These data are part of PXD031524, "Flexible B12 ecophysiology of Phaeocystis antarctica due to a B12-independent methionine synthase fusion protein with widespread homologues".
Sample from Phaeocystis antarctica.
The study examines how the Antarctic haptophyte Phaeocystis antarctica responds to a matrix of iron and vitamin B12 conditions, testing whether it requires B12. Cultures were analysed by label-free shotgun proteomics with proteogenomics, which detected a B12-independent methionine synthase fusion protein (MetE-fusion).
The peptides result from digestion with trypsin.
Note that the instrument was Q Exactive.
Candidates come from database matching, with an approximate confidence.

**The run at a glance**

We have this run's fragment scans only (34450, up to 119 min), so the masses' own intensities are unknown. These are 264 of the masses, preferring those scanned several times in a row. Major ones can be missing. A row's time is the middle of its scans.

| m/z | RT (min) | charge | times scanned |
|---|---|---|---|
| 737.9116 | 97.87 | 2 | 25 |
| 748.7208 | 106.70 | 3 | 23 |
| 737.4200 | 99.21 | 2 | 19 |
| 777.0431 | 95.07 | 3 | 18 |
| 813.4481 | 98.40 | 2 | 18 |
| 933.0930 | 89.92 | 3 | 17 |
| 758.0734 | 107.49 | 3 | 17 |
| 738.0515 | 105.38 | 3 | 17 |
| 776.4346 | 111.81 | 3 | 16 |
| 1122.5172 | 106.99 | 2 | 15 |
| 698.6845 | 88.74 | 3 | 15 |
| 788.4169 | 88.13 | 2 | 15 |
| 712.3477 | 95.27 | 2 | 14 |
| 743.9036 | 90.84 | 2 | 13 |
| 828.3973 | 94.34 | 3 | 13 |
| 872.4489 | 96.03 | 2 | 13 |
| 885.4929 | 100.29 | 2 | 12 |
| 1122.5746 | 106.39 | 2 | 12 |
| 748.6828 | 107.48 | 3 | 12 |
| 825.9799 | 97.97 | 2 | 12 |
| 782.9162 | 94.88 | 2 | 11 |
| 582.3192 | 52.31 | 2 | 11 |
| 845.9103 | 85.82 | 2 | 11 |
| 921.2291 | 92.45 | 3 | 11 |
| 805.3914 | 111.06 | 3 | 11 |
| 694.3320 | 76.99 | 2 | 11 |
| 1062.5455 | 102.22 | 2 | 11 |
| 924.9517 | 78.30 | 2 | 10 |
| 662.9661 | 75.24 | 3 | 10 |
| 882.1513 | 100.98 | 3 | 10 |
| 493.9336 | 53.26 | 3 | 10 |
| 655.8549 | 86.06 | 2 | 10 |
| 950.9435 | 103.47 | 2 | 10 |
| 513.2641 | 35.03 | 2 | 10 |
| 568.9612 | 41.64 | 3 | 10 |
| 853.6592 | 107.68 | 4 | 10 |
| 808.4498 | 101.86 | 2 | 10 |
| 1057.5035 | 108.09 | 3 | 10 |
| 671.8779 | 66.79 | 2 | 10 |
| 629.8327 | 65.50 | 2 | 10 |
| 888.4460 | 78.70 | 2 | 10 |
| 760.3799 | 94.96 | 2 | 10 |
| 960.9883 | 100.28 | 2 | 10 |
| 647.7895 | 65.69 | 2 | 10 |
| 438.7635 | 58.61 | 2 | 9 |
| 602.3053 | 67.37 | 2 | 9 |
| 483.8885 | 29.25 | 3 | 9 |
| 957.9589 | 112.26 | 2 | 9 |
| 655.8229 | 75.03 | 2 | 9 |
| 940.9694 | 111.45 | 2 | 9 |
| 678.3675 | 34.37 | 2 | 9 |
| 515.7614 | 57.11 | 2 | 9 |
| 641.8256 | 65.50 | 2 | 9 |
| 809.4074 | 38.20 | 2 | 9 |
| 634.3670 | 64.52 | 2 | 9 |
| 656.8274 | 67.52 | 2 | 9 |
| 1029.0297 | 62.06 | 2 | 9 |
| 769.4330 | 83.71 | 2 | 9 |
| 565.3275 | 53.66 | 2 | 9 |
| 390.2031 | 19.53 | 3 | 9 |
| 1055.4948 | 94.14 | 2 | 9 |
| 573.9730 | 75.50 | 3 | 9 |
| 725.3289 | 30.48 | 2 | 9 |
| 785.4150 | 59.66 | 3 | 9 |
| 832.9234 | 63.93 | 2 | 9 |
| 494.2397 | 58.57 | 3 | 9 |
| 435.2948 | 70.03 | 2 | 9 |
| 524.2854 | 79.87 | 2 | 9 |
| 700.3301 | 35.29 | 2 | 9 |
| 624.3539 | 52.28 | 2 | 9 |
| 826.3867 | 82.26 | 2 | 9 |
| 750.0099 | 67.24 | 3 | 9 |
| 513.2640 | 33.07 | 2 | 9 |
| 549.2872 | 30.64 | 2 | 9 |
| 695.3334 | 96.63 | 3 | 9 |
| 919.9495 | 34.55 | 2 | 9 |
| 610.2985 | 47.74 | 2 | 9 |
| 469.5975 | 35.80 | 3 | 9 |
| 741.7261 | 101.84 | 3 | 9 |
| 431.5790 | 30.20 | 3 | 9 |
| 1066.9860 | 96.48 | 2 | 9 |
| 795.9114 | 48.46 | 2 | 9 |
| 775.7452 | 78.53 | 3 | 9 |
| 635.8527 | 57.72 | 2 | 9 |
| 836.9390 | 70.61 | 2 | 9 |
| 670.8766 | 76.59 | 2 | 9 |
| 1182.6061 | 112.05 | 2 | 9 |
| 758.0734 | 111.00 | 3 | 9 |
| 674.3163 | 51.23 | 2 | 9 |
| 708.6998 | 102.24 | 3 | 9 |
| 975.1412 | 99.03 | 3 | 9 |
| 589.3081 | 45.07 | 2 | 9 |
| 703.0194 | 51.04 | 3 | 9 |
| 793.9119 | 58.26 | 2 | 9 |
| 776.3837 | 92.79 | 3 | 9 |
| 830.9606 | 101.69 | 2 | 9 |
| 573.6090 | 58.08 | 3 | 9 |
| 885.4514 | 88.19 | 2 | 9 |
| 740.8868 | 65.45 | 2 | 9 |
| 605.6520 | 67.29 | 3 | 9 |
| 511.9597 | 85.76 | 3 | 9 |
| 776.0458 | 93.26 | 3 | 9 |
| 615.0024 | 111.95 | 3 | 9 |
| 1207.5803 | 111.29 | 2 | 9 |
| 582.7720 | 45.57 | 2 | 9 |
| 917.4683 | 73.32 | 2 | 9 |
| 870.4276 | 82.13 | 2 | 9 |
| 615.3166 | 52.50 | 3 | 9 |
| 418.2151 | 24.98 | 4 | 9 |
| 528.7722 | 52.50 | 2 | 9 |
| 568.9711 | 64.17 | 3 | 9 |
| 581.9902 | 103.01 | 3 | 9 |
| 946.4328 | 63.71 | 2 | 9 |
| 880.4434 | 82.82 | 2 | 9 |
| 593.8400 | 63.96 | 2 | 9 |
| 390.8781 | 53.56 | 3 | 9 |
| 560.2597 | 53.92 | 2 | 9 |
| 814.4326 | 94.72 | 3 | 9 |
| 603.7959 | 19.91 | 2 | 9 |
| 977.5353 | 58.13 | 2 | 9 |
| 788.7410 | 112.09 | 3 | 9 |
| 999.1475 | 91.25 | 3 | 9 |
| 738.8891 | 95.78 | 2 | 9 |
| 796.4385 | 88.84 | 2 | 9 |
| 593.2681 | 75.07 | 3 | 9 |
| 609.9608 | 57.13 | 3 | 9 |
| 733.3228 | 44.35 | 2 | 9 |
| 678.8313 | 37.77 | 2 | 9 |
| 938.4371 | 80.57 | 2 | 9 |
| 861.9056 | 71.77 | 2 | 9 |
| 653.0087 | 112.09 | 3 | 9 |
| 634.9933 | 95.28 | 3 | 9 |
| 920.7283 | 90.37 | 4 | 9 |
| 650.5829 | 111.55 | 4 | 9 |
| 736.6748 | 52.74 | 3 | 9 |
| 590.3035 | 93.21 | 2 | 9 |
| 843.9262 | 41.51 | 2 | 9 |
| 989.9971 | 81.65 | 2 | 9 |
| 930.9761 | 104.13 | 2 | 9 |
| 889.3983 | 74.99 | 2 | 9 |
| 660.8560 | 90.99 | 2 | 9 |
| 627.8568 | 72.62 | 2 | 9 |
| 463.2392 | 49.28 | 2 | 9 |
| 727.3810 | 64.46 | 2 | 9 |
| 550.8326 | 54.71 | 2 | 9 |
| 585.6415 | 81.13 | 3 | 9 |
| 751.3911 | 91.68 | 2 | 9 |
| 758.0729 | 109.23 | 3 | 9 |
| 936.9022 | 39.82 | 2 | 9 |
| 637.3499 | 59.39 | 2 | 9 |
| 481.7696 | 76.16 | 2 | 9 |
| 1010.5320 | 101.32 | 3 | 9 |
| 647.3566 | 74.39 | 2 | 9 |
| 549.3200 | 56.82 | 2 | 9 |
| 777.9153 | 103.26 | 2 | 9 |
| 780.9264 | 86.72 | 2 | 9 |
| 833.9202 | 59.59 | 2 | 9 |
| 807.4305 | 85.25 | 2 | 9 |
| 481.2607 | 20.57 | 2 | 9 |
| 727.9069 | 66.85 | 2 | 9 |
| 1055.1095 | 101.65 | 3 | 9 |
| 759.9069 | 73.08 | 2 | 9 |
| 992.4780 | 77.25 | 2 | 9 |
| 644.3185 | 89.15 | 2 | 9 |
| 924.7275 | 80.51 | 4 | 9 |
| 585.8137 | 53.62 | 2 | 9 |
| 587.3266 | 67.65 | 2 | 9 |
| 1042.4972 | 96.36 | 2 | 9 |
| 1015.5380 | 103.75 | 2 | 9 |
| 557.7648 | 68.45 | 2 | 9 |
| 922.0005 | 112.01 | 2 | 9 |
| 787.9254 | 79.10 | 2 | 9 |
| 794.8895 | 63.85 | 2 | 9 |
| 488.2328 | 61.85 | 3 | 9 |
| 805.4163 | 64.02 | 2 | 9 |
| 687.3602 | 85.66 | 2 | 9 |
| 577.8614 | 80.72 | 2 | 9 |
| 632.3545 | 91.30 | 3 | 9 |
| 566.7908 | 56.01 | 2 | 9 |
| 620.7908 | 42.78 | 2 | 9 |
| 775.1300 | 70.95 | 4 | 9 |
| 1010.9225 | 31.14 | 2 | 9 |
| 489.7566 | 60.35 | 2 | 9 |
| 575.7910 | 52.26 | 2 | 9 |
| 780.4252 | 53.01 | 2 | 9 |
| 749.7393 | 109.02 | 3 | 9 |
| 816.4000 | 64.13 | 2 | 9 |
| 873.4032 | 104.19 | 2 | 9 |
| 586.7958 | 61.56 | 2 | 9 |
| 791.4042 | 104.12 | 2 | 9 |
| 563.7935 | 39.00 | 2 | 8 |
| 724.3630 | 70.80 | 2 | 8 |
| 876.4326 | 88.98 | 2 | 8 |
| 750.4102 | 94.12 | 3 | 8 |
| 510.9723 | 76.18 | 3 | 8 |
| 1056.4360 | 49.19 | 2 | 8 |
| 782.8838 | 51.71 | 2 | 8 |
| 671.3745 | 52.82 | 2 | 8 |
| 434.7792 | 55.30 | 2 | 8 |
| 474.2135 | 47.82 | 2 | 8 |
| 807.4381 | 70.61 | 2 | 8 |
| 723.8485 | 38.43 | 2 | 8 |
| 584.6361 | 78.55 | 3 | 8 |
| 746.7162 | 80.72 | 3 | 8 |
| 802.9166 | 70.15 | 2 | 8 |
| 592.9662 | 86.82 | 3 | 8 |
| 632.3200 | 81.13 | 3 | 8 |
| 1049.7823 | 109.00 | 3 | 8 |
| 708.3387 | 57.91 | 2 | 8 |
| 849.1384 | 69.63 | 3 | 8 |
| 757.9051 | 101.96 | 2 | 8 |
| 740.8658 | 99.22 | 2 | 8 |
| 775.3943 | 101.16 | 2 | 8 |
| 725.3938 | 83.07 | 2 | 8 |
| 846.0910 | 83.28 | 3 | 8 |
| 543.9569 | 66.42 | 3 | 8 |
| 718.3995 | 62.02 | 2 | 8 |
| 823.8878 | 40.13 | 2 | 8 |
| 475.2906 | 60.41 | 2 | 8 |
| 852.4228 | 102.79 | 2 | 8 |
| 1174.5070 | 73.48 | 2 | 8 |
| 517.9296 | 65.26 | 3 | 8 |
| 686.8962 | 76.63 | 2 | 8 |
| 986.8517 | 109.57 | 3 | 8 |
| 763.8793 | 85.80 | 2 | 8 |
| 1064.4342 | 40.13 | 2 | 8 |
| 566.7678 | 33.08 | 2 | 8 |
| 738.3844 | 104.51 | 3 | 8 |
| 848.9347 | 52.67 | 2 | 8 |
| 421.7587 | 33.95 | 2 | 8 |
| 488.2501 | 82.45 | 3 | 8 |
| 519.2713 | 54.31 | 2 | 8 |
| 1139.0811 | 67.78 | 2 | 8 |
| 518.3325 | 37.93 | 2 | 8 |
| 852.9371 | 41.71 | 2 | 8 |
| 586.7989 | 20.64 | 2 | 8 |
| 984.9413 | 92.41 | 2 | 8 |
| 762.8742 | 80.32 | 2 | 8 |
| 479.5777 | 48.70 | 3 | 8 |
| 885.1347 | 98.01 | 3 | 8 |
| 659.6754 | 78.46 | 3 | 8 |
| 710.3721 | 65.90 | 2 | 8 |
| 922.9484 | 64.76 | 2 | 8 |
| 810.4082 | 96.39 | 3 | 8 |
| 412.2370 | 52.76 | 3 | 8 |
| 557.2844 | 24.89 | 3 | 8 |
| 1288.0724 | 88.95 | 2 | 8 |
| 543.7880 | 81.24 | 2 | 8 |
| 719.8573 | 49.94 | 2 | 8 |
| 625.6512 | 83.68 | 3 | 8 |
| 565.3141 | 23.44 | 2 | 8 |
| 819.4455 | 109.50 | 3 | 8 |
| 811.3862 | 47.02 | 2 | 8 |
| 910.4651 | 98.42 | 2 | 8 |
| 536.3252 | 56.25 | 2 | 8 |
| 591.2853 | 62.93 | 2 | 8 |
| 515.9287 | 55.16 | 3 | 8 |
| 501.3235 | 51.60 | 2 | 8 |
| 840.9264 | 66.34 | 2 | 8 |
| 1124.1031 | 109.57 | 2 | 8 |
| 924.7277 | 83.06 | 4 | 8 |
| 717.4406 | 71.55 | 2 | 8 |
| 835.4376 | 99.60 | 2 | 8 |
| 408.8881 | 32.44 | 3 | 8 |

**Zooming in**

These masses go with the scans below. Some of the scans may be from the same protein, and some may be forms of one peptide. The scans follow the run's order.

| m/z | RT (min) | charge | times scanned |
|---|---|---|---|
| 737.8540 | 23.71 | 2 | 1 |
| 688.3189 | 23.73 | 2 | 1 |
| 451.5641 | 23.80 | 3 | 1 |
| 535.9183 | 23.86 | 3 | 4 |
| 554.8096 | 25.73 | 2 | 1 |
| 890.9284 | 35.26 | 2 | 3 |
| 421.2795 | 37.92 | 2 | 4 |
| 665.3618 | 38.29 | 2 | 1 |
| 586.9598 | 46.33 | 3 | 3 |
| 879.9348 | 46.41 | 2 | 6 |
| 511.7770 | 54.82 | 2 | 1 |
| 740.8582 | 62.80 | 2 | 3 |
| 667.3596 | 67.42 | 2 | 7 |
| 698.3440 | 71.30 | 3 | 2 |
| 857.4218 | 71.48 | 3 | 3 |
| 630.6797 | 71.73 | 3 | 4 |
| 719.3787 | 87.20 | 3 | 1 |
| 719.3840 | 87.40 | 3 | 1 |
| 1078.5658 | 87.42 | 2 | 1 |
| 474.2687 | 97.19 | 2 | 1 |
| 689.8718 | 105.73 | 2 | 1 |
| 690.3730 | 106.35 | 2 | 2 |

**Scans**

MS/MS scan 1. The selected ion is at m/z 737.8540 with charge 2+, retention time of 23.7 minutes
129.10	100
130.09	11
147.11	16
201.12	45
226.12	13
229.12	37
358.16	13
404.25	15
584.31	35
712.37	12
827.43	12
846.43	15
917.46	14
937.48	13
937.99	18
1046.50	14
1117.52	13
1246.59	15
Fragment matches: y1 +K at 147.11; y3 +KE at 404.25; y8 at 846.43; y9 +A at 917.46; y10 +E at 1046.50; y12 +EA at 1246.59; b2 +VE at 229.12; b3 +E at 358.16; y1-H2O at 129.10; y1-NH3 at 130.09; a2 at 201.12
Matches:
- VEEAEANAAADKEK 99%
Protein: Chaperone protein DnaK (dnaK, G9FI63)

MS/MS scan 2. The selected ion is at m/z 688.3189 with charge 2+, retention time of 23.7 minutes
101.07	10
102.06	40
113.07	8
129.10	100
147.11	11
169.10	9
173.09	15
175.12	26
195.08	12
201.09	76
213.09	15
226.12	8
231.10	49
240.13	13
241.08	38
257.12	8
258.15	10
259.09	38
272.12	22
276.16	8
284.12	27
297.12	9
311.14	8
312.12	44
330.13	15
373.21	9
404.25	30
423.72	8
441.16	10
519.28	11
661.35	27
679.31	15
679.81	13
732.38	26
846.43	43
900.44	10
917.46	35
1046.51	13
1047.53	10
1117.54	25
Relative to scan 1, this peptide measures about 99.07 Da lighter. The peaks in common include scan 1's y1, y3, y8, y9 and y10. Shifted by that mass: scan 1's b3 to 259.09 (b2 here).
Fragment matches: y1 +K at 147.11; y2 +E at 276.16; y3 +K at 404.25; y4 +D at 519.28; y6 +AA at 661.35; y7 +A at 732.38; y8 +N at 846.43; y8++ at 423.72; y9 +A at 917.46; y10 +E at 1046.51; y11 +A at 1117.54; b2 +EE at 259.09; b3 +A at 330.13; y1-H2O at 129.10; y2-H2O at 258.15; y9-NH3 at 900.44; b2-H2O at 241.08; b3-H2O at 312.12; b4-H2O at 441.16; a1 at 102.06; a2 at 231.10; prec-H2O++ at 679.31; prec-NH3++ at 679.81; int. EA-CO at 173.09; int. EA at 201.09; int. ANA at 257.12; int. AEA at 272.12
Matches:
- EEAEANAAADKEK 99%
Protein: Chaperone protein DnaK (dnaK, G9FI63)

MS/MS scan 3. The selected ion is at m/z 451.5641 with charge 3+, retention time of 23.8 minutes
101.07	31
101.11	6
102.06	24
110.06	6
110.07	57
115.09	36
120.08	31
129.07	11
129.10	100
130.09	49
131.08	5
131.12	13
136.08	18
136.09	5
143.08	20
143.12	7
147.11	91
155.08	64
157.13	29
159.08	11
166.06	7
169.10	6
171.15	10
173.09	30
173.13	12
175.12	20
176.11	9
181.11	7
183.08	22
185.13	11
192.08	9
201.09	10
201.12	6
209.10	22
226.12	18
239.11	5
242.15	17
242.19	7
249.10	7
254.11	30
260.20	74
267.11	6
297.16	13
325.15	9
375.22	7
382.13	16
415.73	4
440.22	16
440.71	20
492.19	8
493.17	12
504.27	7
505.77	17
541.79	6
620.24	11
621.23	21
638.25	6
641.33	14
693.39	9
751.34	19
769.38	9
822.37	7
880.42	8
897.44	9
Fragment matches: y1 +K at 147.11; y2 +I at 260.20; y3 +D at 375.22; y4 +E at 504.27; y5 +H at 641.33; y6 +Q at 769.38; y7 +Q at 897.44; y8++ +L at 505.77; b2 +EA at 201.09; y1-H2O at 129.10; y1-NH3 at 130.09; y2-H2O at 242.19; y7-NH3 at 880.42; y7-H2O++ at 440.22; y7-NH3++ at 440.71; b2-H2O at 183.08; b3-H2O at 254.11; b4-H2O at 325.15; a1 at 102.06; a2 at 173.09; int. AA-CO at 115.09; int. AA at 143.08; int. AL-CO at 157.13; int. AL at 185.13; int. HE-CO at 239.11; int. LQ at 242.15; int. HE-H2O at 249.10; int. HE at 267.11; int. HED at 382.13; Q immonium at 101.07; K immonium at 101.11; H immonium at 110.07
Matches:
- EAAALQQHEDIK 99%
Protein: protein-synthesizing GTPase (PANT1444_LOCUS15271, A0A7S0EZC6)

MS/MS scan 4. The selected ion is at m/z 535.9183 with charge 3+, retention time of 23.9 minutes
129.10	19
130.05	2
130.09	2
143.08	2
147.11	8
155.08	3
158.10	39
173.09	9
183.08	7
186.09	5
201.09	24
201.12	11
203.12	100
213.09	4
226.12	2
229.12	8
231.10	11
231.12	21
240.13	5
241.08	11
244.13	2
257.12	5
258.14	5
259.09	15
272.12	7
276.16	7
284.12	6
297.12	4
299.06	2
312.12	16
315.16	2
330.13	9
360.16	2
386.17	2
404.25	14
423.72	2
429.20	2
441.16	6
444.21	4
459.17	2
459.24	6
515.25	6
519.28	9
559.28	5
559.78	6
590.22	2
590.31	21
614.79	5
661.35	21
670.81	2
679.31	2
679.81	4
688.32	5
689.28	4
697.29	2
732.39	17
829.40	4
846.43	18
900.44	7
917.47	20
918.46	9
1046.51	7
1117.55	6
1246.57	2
Compared with scan 1, this peptide measures about 131.04 Da heavier. Recurring here: that scan's y1, y3, y8, y9 and y10. Shifted by that mass: that scan's b2 to 360.16 (b3 here).
Fragment matches: y1 +K at 147.11; y2 +E at 276.16; y3 +K at 404.25; y4 +D at 519.28; y5 +A at 590.31; y6 +A at 661.35; y7 +A at 732.39; y8 +N at 846.43; y8++ at 423.72; y9 +A at 917.47; y9++ at 459.24; y10 +E at 1046.51; y11 +A at 1117.55; y11++ at 559.28; y13++ +EE at 688.32; b2 +MV at 231.12; b3 +E at 360.16; b6 +EAE at 689.28; y1-H2O at 129.10; y1-NH3 at 130.09; y2-H2O at 258.14; y8-NH3 at 829.40; y9-NH3 at 900.44; y10-NH3++ at 515.25; y12-H2O++ at 614.79; y13-H2O++ at 679.31; y13-NH3++ at 679.81; a2 at 203.12; int. AA at 143.08; int. EA-CO at 173.09; int. EA-H2O at 183.08; int. AN at 186.09; int. EA at 201.09; int. VE-CO at 201.12; int. VE at 229.12; int. EE-CO at 231.10; int. EE-H2O at 241.08; int. DK at 244.13; int. ANA at 257.12; int. EE at 259.09; int. AEA at 272.12; int. EEA-H2O at 312.12; int. ADK at 315.16; int. EEA at 330.13; int. AEAN at 386.17; int. VEEA at 429.20; int. ADKE at 444.21; int. EEAE at 459.17; y11++ iso1 at 559.78
Matches:
- MVEEAEANAAADKEK 99%
Protein: Chaperone protein DnaK (dnaK, G9FI63)

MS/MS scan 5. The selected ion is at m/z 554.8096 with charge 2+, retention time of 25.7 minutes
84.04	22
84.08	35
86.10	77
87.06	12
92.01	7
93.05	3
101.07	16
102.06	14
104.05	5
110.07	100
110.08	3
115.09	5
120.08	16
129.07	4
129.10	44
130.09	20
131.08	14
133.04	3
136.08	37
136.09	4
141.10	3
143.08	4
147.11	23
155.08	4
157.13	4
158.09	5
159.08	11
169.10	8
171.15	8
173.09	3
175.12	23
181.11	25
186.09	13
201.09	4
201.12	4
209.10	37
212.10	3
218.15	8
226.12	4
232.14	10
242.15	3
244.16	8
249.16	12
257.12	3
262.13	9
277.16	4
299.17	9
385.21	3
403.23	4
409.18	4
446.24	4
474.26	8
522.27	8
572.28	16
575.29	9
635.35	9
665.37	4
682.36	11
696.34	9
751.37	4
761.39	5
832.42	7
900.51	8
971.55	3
Fragment matches: y1 +K at 147.11; y2 +A at 218.15; y4 +NA at 403.23; y5 +A at 474.26; y9 at 900.51; y10 +A at 971.55; b2 +HA at 209.10; b4 +AE at 409.18; b5 +L at 522.27; b6 +I at 635.35; b9++ +ANA at 446.24; y1-H2O at 129.10; y1-NH3 at 130.09; y2-NH3 at 201.12; b3-H2O at 262.13; a2 at 181.11; int. AA-CO at 115.09; int. AA at 143.08; int. AN-CO at 158.09; int. AE-CO at 173.09; int. AN at 186.09; int. AE at 201.09; int. ANA at 257.12; int. IAN at 299.17; int. AAEL at 385.21; E-H2O immonium at 84.04; K-NH3 immonium at 84.08; L/I immonium at 86.10; N immonium at 87.06; E immonium at 102.06; H immonium at 110.07
Matches:
- HAAELIANAAK 99%
Protein: GH16 domain-containing protein (PANT1444_LOCUS9876, A0A7S0ELT0)

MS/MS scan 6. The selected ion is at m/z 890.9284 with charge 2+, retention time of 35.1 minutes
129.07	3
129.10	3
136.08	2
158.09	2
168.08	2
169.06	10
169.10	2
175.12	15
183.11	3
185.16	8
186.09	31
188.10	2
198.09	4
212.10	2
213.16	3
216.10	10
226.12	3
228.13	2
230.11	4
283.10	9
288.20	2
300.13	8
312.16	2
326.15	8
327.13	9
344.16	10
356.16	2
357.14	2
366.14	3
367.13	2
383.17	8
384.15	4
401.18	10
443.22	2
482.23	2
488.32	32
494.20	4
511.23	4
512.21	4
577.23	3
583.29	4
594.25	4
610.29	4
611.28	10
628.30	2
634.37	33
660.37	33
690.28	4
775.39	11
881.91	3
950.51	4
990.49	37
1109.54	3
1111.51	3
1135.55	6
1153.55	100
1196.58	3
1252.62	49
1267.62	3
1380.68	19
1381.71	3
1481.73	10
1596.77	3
Fragment matches: none made
Matches: no reliable match

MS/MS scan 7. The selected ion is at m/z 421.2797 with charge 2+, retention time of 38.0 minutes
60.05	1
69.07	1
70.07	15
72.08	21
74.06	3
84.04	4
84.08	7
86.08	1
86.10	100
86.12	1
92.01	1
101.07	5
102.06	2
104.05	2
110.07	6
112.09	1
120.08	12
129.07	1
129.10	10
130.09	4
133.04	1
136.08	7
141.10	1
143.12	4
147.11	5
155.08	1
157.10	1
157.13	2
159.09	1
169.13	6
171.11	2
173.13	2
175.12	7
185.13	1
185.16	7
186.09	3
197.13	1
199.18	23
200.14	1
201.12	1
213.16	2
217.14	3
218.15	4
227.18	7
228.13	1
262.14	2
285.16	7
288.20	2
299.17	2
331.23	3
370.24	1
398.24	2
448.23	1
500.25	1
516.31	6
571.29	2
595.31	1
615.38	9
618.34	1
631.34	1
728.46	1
Fragment matches: y1 +K at 147.11; y2 +A at 218.15; y3 +I at 331.23; y5 +GQ at 516.31; y6 +V at 615.38; y7 +L at 728.46; b2 +LL at 227.18; y1-H2O at 129.10; y1-NH3 at 130.09; y2-H2O at 200.14; y2-NH3 at 201.12; a2 at 199.18; int. VG at 157.10; int. IA-CO at 157.13; int. IA at 185.13; int. LV-CO at 185.16; int. GQ at 186.09; int. LV at 213.16; int. VGQ at 285.16; int. GQI at 299.17; int. LVGQ at 398.24; V immonium at 72.08; Q-NH3 immonium at 84.04; K-NH3 immonium at 84.08; L/I immonium at 86.10; Q immonium at 101.07
Matches:
- LLVGQIAK 99%
Protein: Chaperone protein DnaK (dnaK, G9FI63)

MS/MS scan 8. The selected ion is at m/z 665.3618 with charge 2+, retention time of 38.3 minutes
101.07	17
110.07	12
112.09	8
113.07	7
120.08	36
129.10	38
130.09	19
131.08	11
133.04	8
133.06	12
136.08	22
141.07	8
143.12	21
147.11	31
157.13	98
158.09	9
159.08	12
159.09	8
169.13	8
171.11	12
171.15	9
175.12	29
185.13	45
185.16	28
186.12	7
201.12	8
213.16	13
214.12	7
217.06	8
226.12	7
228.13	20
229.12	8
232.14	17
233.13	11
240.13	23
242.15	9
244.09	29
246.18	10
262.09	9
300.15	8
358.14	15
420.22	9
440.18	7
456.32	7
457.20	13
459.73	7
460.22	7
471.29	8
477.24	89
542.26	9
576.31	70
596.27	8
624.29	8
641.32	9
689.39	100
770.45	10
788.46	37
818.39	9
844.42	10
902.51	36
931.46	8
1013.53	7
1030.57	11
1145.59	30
Fragment matches: y1 +R at 175.12; y4 +GST at 420.22; y5 +G at 477.24; y6 +V at 576.31; y7 +L at 689.39; y8 +V at 788.46; y9 +N at 902.51; y10 +Q at 1030.57; y11 +D at 1145.59; b2 +AI at 185.13; b3 +D at 300.15; b5 +QN at 542.26; b6 +V at 641.32; y1-NH3 at 158.09; y8-H2O at 770.45; y10-NH3 at 1013.53; b6-NH3 at 624.29; a2 at 157.13; int. VL-CO at 185.16; int. NV-CO at 186.12; int. ID-CO at 201.12; int. VL at 213.16; int. NV at 214.12; int. ID at 229.12; int. DQ at 244.09; int. DQN at 358.14; int. DQNV at 457.20; Q immonium at 101.07; R-NH3 immonium at 112.09
Matches:
- AIDQNVLVGGSTR 99%
Protein: Chaperone protein DnaK (dnaK, G9FI63)

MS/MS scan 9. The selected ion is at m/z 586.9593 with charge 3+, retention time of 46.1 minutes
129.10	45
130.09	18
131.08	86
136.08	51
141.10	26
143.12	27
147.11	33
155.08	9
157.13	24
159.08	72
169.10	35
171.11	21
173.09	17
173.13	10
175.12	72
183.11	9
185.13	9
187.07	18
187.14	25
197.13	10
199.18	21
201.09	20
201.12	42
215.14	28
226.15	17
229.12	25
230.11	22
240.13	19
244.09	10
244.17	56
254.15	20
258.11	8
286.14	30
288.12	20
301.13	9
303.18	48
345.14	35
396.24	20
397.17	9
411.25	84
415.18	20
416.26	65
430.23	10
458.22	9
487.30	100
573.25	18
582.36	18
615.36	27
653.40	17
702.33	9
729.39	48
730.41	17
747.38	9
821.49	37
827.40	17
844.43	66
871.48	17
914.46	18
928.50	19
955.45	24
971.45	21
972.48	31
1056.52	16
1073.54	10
Fragment matches: y1 +R at 175.12; y2 +Q at 303.18; y3 +L at 416.26; y4 +A at 487.30; y5 +Q at 615.36; y6 +N at 729.39; y7 +D at 844.43; y8 +Q at 972.48; y9 +T at 1073.54; b2 +SA at 159.08; b3 +E at 288.12; b4 +G at 345.14; b5 +I at 458.22; b6 +D at 573.25; y7-NH3 at 827.40; y8-NH3 at 955.45; a2 at 131.08; int. GI-CO at 143.12; int. AL-CO at 157.13; int. GI at 171.11; int. AE-CO at 173.09; int. AL at 185.13; int. EG at 187.07; int. LT-CO at 187.14; int. LT-H2O at 197.13; int. AE at 201.09; int. ID-CO at 201.12; int. LT at 215.14; int. ID at 229.12; int. TQ at 230.11; int. QD at 244.09; int. AEG at 258.11; int. GID at 286.14; int. EGID at 415.18
Matches:
- SAEGIDLTQDNQALQR 99%
Protein: Chaperone protein DnaK (dnaK, G9FI63)

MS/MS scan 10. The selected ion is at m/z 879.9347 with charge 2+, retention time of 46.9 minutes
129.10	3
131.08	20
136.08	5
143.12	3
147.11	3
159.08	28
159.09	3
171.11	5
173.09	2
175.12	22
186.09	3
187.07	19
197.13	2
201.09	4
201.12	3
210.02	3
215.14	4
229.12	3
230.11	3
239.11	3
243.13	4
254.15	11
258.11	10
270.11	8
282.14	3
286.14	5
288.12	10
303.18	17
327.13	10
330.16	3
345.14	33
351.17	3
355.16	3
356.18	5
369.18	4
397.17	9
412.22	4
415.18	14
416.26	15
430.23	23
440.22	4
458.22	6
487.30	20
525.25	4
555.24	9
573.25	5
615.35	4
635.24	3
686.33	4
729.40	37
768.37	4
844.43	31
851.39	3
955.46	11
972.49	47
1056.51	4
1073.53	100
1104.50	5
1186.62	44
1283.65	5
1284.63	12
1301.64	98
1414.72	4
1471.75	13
The same neutral mass as scan 9, at another charge. Shared peaks include that scan's y2, y3, y4, y5, y6, y7, y8 and y9.
Fragment matches: y1 +R at 175.12; y2 +Q at 303.18; y3 +L at 416.26; y4 +A at 487.30; y5 +Q at 615.35; y6 +N at 729.40; y7 +D at 844.43; y8 +Q at 972.49; y9 +T at 1073.53; y10 +L at 1186.62; y11 +D at 1301.64; y12 +I at 1414.72; y13 +G at 1471.75; b2 +SA at 159.08; b3 +E at 288.12; b4 +G at 345.14; b5 +I at 458.22; b6 +D at 573.25; b7 +L at 686.33; y8-NH3 at 955.46; y9-NH3 at 1056.51; y11-NH3 at 1284.63; b3-H2O at 270.11; b4-H2O at 327.13; b5-H2O at 440.22; b6-H2O at 555.24; a2 at 131.08; a5 at 430.23; int. GI-CO at 143.12; int. GI at 171.11; int. AE-CO at 173.09; int. EG at 187.07; int. LT-H2O at 197.13; int. AE at 201.09; int. ID-CO at 201.12; int. LT at 215.14; int. ID at 229.12; int. TQ at 230.11; int. AEG at 258.11; int. GID at 286.14; int. DLT at 330.16; int. EGID at 415.18
Matches:
- SAEGIDLTQDNQALQR 99%
Protein: Chaperone protein DnaK (dnaK, G9FI63)

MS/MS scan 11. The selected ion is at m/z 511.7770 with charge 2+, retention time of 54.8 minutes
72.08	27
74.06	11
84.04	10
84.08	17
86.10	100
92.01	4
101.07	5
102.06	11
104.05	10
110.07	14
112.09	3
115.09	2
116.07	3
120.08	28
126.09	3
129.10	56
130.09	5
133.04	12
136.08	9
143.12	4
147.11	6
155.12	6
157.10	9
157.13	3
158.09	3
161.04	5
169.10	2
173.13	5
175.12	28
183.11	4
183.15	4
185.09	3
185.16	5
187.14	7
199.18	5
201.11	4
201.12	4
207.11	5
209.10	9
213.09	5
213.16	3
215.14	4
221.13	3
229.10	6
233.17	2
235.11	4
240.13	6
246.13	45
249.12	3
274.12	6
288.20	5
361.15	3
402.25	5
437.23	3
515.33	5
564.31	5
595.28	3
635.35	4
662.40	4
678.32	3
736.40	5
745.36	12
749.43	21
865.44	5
Fragment matches: y1 +R at 175.12; y2 +L at 288.20; y4 +FE at 564.31; y5 +A at 635.35; y6 +T at 736.40; y7 +E at 865.44; b2 +GV at 157.10; y1-NH3 at 158.09; a2 at 129.10; V immonium at 72.08; T immonium at 74.06; E-H2O immonium at 84.04; L/I immonium at 86.10; E immonium at 102.06; R-NH3 immonium at 112.09; F immonium at 120.08
Matches:
- GVETAFELR with an M+1 precursor 70%
Protein: Uncharacterized protein (PANT1444_LOCUS3422, A0A7S0E4R2), if the peptide is right

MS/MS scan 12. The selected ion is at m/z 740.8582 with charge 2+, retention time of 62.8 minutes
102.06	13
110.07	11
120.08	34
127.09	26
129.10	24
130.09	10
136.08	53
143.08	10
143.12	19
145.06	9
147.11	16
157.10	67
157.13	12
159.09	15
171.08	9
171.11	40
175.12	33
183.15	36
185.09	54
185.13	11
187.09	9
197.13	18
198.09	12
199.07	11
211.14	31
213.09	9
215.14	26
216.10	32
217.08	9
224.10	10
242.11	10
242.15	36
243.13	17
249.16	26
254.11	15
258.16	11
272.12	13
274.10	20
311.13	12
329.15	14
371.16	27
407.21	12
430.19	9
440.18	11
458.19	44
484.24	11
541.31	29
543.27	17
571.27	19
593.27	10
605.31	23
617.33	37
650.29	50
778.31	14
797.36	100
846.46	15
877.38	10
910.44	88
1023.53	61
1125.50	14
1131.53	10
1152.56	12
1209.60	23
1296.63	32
Fragment matches: y1 +R at 175.12; y3 +TM at 407.21; y5 +GE at 593.27; y6 +G at 650.29; y7 +F at 797.36; y8 +I at 910.44; y9 +I at 1023.53; y10 +E at 1152.56; y11 +G at 1209.60; y12 +S at 1296.63; b2 +SP at 185.09; b3 +S at 272.12; b4 +G at 329.15; b5 +E at 458.19; b6 +I at 571.27; b3-H2O at 254.11; b4-H2O at 311.13; b5-H2O at 440.18; a2 at 157.10; a5 at 430.19; a6 at 543.27; int. SG at 145.06; int. EI-CO at 215.14; int. PSG-H2O at 224.10; int. PSG at 242.11; int. EI at 243.13; int. SGE at 274.10; int. PSGE at 371.16; int. PSGEI at 484.24; E immonium at 102.06; F immonium at 120.08
Matches:
- SPSGEIIFGGETMR 99%
Protein: Photosystem II CP43 reaction center protein (psbC, G9FIC1)

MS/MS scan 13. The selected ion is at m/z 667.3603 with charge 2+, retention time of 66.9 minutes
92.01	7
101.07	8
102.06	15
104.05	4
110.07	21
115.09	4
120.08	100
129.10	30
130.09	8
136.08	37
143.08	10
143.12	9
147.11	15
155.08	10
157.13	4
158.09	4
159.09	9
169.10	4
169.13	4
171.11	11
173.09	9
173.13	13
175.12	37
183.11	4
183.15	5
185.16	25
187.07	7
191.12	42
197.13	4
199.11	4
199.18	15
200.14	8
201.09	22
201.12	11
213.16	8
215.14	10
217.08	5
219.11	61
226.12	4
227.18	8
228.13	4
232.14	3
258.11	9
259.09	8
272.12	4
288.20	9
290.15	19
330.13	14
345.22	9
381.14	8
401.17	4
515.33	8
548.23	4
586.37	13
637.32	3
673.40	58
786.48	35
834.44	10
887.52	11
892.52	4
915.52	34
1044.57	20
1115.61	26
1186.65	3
Fragment matches: y1 +R at 175.12; y2 +L at 288.20; y4 +QV at 515.33; y5 +A at 586.37; y6 +S at 673.40; y7 +I at 786.48; y8 +E at 915.52; y9 +E at 1044.57; y10 +A at 1115.61; y11 +A at 1186.65; b2 +FA at 219.11; b3 +A at 290.15; b5 +EE at 548.23; y1-NH3 at 158.09; a2 at 191.12; int. AA-CO at 115.09; int. AA at 143.08; int. AE-CO at 173.09; int. IS-CO at 173.13; int. IS-H2O at 183.11; int. VL-CO at 185.16; int. QV-CO at 200.14; int. AE at 201.09; int. IS at 201.12; int. VL at 213.16; int. QV at 228.13; int. EE at 259.09; int. AAE at 272.12; int. AEE at 330.13; int. AAEE at 401.17; Q immonium at 101.07; E immonium at 102.06; F immonium at 120.08
Matches:
- FAAEEISAQVLR 99%
Protein: Chaperone protein DnaK (dnaK, G9FI63)

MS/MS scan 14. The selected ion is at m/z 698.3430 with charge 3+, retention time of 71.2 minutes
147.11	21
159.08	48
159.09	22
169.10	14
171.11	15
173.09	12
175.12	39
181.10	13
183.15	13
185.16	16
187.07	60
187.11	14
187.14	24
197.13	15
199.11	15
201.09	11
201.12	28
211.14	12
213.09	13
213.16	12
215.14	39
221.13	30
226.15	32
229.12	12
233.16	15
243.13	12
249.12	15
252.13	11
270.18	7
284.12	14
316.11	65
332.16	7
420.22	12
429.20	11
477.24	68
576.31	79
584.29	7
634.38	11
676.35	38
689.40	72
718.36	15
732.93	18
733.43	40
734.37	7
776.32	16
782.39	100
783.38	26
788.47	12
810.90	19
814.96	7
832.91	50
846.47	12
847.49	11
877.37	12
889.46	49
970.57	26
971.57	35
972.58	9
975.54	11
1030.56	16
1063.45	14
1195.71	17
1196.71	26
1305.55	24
Against scan 8, this peptide measures about 763.30 Da heavier. Recurring here: that scan's y1, y4, y5, y6, y7, y8 and y10. Shifted by that mass: that scan's b3 to 1063.45 (b10 here), b5 to 1305.55 (b12 here).
Fragment matches: y1 +R at 175.12; y4 +GST at 420.22; y5 +G at 477.24; y6 +V at 576.31; y7 +L at 689.40; y8 +V at 788.47; y10 +QN at 1030.56; y11++ +D(+21.98) at 584.29; y13++ +AI at 676.35; y15++ +PD at 782.39; y16++ +T at 832.91; y17++ +L at 889.46; b2 +DA at 187.07; b3 +E at 316.11; b4 +L at 429.20; b10 at 1063.45; b12 +QN at 1305.55; a2 at 159.08; int. TP-CO at 171.11; int. AE-CO at 173.09; int. TP-H2O at 181.10; int. VL-CO at 185.16; int. LT-CO at 187.14; int. LT-H2O at 197.13; int. TP at 199.11; int. AE at 201.09; int. PD at 213.09; int. VL at 213.16; int. LT at 215.14; int. EL at 243.13; int. LVG at 270.18; int. PDA at 284.12
Matches:
- DAELTPDAIDQNVLVGGSTR with a sodium ion in place of a proton (+21.982 Da) (unlocalised) 90%
Protein: Chaperone protein DnaK (dnaK, G9FI63)

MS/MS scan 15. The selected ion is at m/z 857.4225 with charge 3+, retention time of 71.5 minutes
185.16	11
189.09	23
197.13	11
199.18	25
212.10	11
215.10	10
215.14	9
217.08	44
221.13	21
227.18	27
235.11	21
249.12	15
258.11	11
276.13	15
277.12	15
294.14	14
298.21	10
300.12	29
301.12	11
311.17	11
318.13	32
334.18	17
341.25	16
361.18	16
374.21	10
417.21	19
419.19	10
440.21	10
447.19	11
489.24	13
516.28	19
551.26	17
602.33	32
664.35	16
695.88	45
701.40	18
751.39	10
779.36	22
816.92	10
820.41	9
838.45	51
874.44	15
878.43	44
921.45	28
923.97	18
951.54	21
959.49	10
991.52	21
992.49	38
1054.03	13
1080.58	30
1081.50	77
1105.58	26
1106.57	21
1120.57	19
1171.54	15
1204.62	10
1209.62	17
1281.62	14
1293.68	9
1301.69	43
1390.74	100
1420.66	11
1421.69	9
Fragment matches: y3 +GER at 361.18; y4 +Q at 489.24; y5 +L at 602.33; y6 +V at 701.40; y7 +H at 838.45; y8 +I at 951.54; y9 +E at 1080.58; y11 +NV at 1293.68; y12 +P at 1390.74; y12++ at 695.88; y14++ +NQ at 816.92; y15++ +D at 874.44; y16++ +V at 923.97; y17++ +A at 959.49; b2 +SE at 217.08; b3 +T at 318.13; y13-NH3++ at 751.39; b3-H2O at 300.12; b4-H2O at 447.19; a2 at 189.09; int. PNV at 311.17; int. PNVE at 440.21
Matches:
- SETFSTAVDNQPNVEIHVLQGER 99%
Protein: Chaperone protein DnaK (dnaK, G9FI63)

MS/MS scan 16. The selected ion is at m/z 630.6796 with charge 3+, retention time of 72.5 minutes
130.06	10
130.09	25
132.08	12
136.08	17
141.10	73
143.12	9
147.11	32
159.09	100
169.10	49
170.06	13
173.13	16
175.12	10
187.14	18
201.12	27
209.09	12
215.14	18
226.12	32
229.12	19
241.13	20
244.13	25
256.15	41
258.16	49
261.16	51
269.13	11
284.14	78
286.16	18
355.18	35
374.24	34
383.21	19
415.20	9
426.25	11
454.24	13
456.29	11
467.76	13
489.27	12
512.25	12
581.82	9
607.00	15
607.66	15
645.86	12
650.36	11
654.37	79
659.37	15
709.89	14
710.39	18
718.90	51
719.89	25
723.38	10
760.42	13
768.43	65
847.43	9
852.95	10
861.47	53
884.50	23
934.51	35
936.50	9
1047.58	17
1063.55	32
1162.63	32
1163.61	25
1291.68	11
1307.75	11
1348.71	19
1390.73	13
Fragment matches: none made
Matches: none found

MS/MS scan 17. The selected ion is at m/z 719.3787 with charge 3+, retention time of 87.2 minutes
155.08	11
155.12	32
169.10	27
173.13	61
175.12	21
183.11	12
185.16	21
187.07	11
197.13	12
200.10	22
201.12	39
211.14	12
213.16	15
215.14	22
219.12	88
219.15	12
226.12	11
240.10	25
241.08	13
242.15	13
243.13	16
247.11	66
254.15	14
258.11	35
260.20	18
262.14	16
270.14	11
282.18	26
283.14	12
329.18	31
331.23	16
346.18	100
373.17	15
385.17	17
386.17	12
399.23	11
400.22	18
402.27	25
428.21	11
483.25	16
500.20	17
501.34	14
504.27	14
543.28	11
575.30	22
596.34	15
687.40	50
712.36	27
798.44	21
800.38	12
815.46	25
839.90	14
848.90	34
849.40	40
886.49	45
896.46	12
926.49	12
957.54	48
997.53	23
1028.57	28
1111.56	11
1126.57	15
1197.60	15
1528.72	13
Fragment matches: y2 +LK at 260.20; y3 +A at 331.23; y4 +A at 402.27; y5 +V at 501.34; y7 +GE at 687.40; y8 +Q at 815.46; y9 +A at 886.49; y10 +A at 957.54; y11 +A at 1028.57; b2 +SI at 201.12; b3 +Q at 329.18; b4 +A at 400.22; y8-H2O++ at 399.23; b2-H2O at 183.11; b5-H2O at 483.25; b6-H2O at 596.34; a2 at 173.13; int. VAA at 242.15; int. QEQ at 386.17
Matches:
- SIQATLEQEQAAAQGEVAALK 99%
Protein: Uncharacterized protein (PANT1444_LOCUS3422, A0A7S0E4R2)
Further peaks fit a co-eluting peptide: M(+15.99)VVLPATDDAEATLHALEDK (3+, m/z 719.02): b2 at 247.11; y2 at 262.14; b3 at 346.18; y4 at 504.27; y5 at 575.30; y6 at 712.36; y8 at 926.49; y9 at 997.53; y10 at 1126.57; y11 at 1197.60; y14 at 1528.72

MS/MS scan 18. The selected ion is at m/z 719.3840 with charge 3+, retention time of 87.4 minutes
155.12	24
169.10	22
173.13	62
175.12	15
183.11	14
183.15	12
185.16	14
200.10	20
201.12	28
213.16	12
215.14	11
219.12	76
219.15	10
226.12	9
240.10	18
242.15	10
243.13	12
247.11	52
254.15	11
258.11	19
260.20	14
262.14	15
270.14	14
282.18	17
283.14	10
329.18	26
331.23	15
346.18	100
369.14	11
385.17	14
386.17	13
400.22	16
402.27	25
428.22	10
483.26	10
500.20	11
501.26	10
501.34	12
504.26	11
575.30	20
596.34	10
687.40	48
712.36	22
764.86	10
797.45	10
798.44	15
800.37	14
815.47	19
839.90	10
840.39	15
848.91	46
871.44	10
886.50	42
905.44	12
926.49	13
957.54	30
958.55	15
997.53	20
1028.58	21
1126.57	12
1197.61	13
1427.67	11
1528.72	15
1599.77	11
Same precursor as scan 17 and at about the same time. The peaks in common include scan 17's y3, y4, y5, y7, y8, y9, y10 and y11.
Fragment matches: y2 +LK at 260.20; y3 +A at 331.23; y4 +A at 402.27; y5 +V at 501.34; y7 +GE at 687.40; y8 +Q at 815.47; y9 +A at 886.50; y10 +A at 957.54; y11 +A at 1028.58; b2 +SI at 201.12; b3 +Q at 329.18; b4 +A at 400.22; b5 +T at 501.26; y8-H2O at 797.45; y8-NH3 at 798.44; b2-H2O at 183.11; b5-H2O at 483.26; b6-H2O at 596.34; a2 at 173.13; int. VAA at 242.15; int. QEQ at 386.17
Matches:
- SIQATLEQEQAAAQGEVAALK 90%
Protein: Uncharacterized protein (PANT1444_LOCUS3422, A0A7S0E4R2)
Further peaks fit a co-eluting peptide: M(+15.99)VVLPATDDAEATLHALEDK (3+, m/z 719.02): b2 at 247.11; y2 at 262.14; b3 at 346.18; y4 at 504.26; y5 at 575.30; y6 at 712.36; y8 at 926.49; y9 at 997.53; y11 at 1197.61; y13 at 1427.67; y14 at 1528.72

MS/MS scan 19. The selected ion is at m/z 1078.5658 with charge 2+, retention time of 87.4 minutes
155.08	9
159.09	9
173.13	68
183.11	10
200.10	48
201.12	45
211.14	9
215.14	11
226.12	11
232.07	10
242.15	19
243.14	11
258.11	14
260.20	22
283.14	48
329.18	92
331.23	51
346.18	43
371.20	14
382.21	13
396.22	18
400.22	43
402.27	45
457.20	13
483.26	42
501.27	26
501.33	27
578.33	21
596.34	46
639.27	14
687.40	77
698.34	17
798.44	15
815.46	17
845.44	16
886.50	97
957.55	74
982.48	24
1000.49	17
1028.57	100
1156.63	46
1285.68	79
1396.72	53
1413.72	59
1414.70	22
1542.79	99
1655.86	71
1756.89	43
Same neutral mass as scan 17, in a different charge state and at about the same time. The peaks in common include scan 17's y3, y4, y5, y7, y8, y9, y10 and y11.
Fragment matches: y2 +LK at 260.20; y3 +A at 331.23; y4 +A at 402.27; y5 +V at 501.33; y7 +GE at 687.40; y8 +Q at 815.46; y9 +A at 886.50; y10 +A at 957.55; y11 +A at 1028.57; y12 +Q at 1156.63; y13 +E at 1285.68; y14 +Q at 1413.72; y15 +E at 1542.79; y16 +L at 1655.86; y17 +T at 1756.89; b2 +SI at 201.12; b3 +Q at 329.18; b4 +A at 400.22; b5 +T at 501.27; b9 at 1000.49; y8-NH3 at 798.44; y14-NH3 at 1396.72; b2-H2O at 183.11; b4-H2O at 382.21; b5-H2O at 483.26; b6-H2O at 596.34; b9-H2O at 982.48; a2 at 173.13; int. QA at 200.10; int. TL at 215.14; int. IQ at 242.15; int. LE at 243.14; int. EQ at 258.11; int. LEQ at 371.20; int. QEQA at 457.20
Matches:
- SIQATLEQEQAAAQGEVAALK 99%
Protein: Uncharacterized protein (PANT1444_LOCUS3422, A0A7S0E4R2)

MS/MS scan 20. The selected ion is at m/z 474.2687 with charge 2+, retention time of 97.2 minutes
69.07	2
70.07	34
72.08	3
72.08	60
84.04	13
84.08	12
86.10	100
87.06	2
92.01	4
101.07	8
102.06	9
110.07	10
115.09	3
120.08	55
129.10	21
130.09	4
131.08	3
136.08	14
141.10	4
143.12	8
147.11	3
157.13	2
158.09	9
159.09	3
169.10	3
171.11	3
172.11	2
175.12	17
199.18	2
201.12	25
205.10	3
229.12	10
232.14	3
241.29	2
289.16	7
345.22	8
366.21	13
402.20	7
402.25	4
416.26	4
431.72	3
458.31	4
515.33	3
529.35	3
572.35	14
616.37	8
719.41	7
Fragment matches: y1 +R at 175.12; y2 +G at 232.14; y3 +G at 289.16; y4 +L at 402.25; y5 +L at 515.33; y6 +G at 572.35; b2 +DL at 229.12; y1-NH3 at 158.09; a2 at 201.12; int. GL-CO at 143.12; int. GL at 171.11; int. FG at 205.10; L/I immonium at 86.10; F immonium at 120.08
Matches:
- DLFGLLGGR 99%
Protein: thioredoxin-dependent peroxiredoxin (PANT1444_LOCUS4573, A0A7S0HE84)

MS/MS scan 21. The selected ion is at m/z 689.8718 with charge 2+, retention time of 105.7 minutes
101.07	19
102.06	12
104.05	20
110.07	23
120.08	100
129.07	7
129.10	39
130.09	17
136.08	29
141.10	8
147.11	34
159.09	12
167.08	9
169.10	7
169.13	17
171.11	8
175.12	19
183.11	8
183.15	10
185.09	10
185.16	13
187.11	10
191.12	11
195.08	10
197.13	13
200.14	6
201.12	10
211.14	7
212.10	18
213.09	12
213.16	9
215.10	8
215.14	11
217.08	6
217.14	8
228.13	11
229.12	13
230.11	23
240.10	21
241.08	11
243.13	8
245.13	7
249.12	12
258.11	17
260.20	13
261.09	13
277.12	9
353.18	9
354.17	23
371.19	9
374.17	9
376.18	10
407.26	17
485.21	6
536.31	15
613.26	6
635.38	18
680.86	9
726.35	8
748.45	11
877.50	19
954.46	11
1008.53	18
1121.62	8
Fragment matches: y1 +K at 147.11; y2 +L at 260.20; y3 +F at 407.26; y4 +E at 536.31; y5 +V at 635.38; y6 +I at 748.45; y7 +E at 877.50; y8 +M at 1008.53; y9 +L at 1121.62; b2 +QE at 258.11; b3 +L at 371.19; y1-H2O at 129.10; y1-NH3 at 130.09; b2-H2O at 240.10; b2-NH3 at 241.08; b3-H2O at 353.18; b3-NH3 at 354.17; b4-NH3 at 485.21; b5-H2O at 613.26; b6-H2O at 726.35; b8-H2O at 954.46; a1 at 101.07; a2 at 230.11; prec-H2O++ at 680.86; int. IV-CO at 185.16; int. VE-CO at 201.12; int. IV at 213.16; int. EL-CO at 215.14; int. LM-CO at 217.14; int. VE at 229.12; int. EL at 243.13; int. LM at 245.13; int. EF-CO at 249.12; int. ME at 261.09; int. EF at 277.12; int. ELM at 374.17; int. VEF at 376.18; E immonium at 102.06; M immonium at 104.05; F immonium at 120.08
Matches:
- QELMEIVEFLK 99%
Protein: ATPase AAA-type core domain-containing protein (PANT1444_LOCUS8047, A0A7S0EGD0)

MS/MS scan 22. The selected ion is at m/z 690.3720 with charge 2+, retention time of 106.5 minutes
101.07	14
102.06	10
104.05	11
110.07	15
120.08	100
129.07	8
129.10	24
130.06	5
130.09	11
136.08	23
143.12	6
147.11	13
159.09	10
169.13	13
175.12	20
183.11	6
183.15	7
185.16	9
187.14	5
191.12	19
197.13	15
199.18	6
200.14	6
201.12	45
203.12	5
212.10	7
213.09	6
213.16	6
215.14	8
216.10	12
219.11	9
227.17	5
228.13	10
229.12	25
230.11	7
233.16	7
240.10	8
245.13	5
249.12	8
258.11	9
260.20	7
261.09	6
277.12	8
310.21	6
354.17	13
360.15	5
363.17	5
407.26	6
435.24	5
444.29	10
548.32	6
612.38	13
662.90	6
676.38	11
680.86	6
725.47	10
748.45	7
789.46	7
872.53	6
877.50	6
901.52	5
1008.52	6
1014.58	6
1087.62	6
Fragment matches: y1 +K at 147.11; y2 +L at 260.20; y3 +F at 407.26; y6 +IVE at 748.45; y7 +E at 877.50; b2 +QE at 258.11; y1-H2O at 129.10; y1-NH3 at 130.09; b2-H2O at 240.10; b3-NH3 at 354.17; a1 at 101.07; a2 at 230.11; prec-H2O++ at 680.86; E immonium at 102.06; M immonium at 104.05; F immonium at 120.08
Matches:
- QELMEIVEFLK with an M+1 precursor 90%
Protein: ATPase AAA-type core domain-containing protein (PANT1444_LOCUS8047, A0A7S0EGD0)

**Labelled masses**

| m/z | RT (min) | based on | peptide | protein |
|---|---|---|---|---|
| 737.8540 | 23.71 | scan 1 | VEEAEANAAADKEK | dnaK |
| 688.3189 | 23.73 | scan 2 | EEAEANAAADKEK | dnaK |
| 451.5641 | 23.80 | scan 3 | EAAALQQHEDIK | protein-synthesizing GTPase (A0A7S0EZC6) |
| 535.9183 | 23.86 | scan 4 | MVEEAEANAAADKEK | dnaK |
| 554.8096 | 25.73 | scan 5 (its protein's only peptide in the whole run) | HAAELIANAAK | GH16 domain-containing protein (A0A7S0ELT0) (rests on one peptide) |
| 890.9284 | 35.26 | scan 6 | unknown | - |
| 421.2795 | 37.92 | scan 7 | LLVGQIAK | dnaK |
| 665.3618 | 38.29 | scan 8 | AIDQNVLVGGSTR | dnaK |
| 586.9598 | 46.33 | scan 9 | SAEGIDLTQDNQALQR | dnaK |
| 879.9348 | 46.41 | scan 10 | SAEGIDLTQDNQALQR | dnaK |
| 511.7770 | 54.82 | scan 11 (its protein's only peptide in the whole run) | GVETAFELR with an M+1 precursor (uncertain) | Uncharacterized protein (A0A7S0E4R2), if the peptide is right (rests on one peptide) |
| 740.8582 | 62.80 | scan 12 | SPSGEIIFGGETMR | psbC |
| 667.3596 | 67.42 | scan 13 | FAAEEISAQVLR | dnaK |
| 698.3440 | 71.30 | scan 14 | DAELTPDAIDQNVLVGGSTR + a sodium ion in place of a proton (+21.982 Da) (site open) | dnaK |
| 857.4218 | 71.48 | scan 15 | SETFSTAVDNQPNVEIHVLQGER | dnaK |
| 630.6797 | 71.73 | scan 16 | unknown | - |
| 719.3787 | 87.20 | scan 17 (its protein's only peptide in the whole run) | SIQATLEQEQAAAQGEVAALK | Uncharacterized protein (A0A7S0E4R2) (rests on one peptide) |
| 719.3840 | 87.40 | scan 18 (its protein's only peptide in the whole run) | SIQATLEQEQAAAQGEVAALK | Uncharacterized protein (A0A7S0E4R2) (rests on one peptide) |
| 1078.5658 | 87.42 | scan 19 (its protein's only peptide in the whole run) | SIQATLEQEQAAAQGEVAALK | Uncharacterized protein (A0A7S0E4R2) (rests on one peptide) |
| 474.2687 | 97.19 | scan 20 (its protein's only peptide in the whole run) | DLFGLLGGR | thioredoxin-dependent peroxiredoxin (A0A7S0HE84) (rests on one peptide) |
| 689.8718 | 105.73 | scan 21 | QELMEIVEFLK | ATPase AAA-type core domain-containing protein (A0A7S0EGD0) |
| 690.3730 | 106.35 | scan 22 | QELMEIVEFLK with an M+1 precursor | ATPase AAA-type core domain-containing protein (A0A7S0EGD0) |

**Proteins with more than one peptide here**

- Scans 1, 2, 4, 7, 8, 9, 10, 13, 14 and 15: 9 peptides of Chaperone protein DnaK (dnaK, G9FI63). These scans cover residues 48-55, 109-120, 240-255, 320-339, 417-439 and 509-523 of its 621 residues.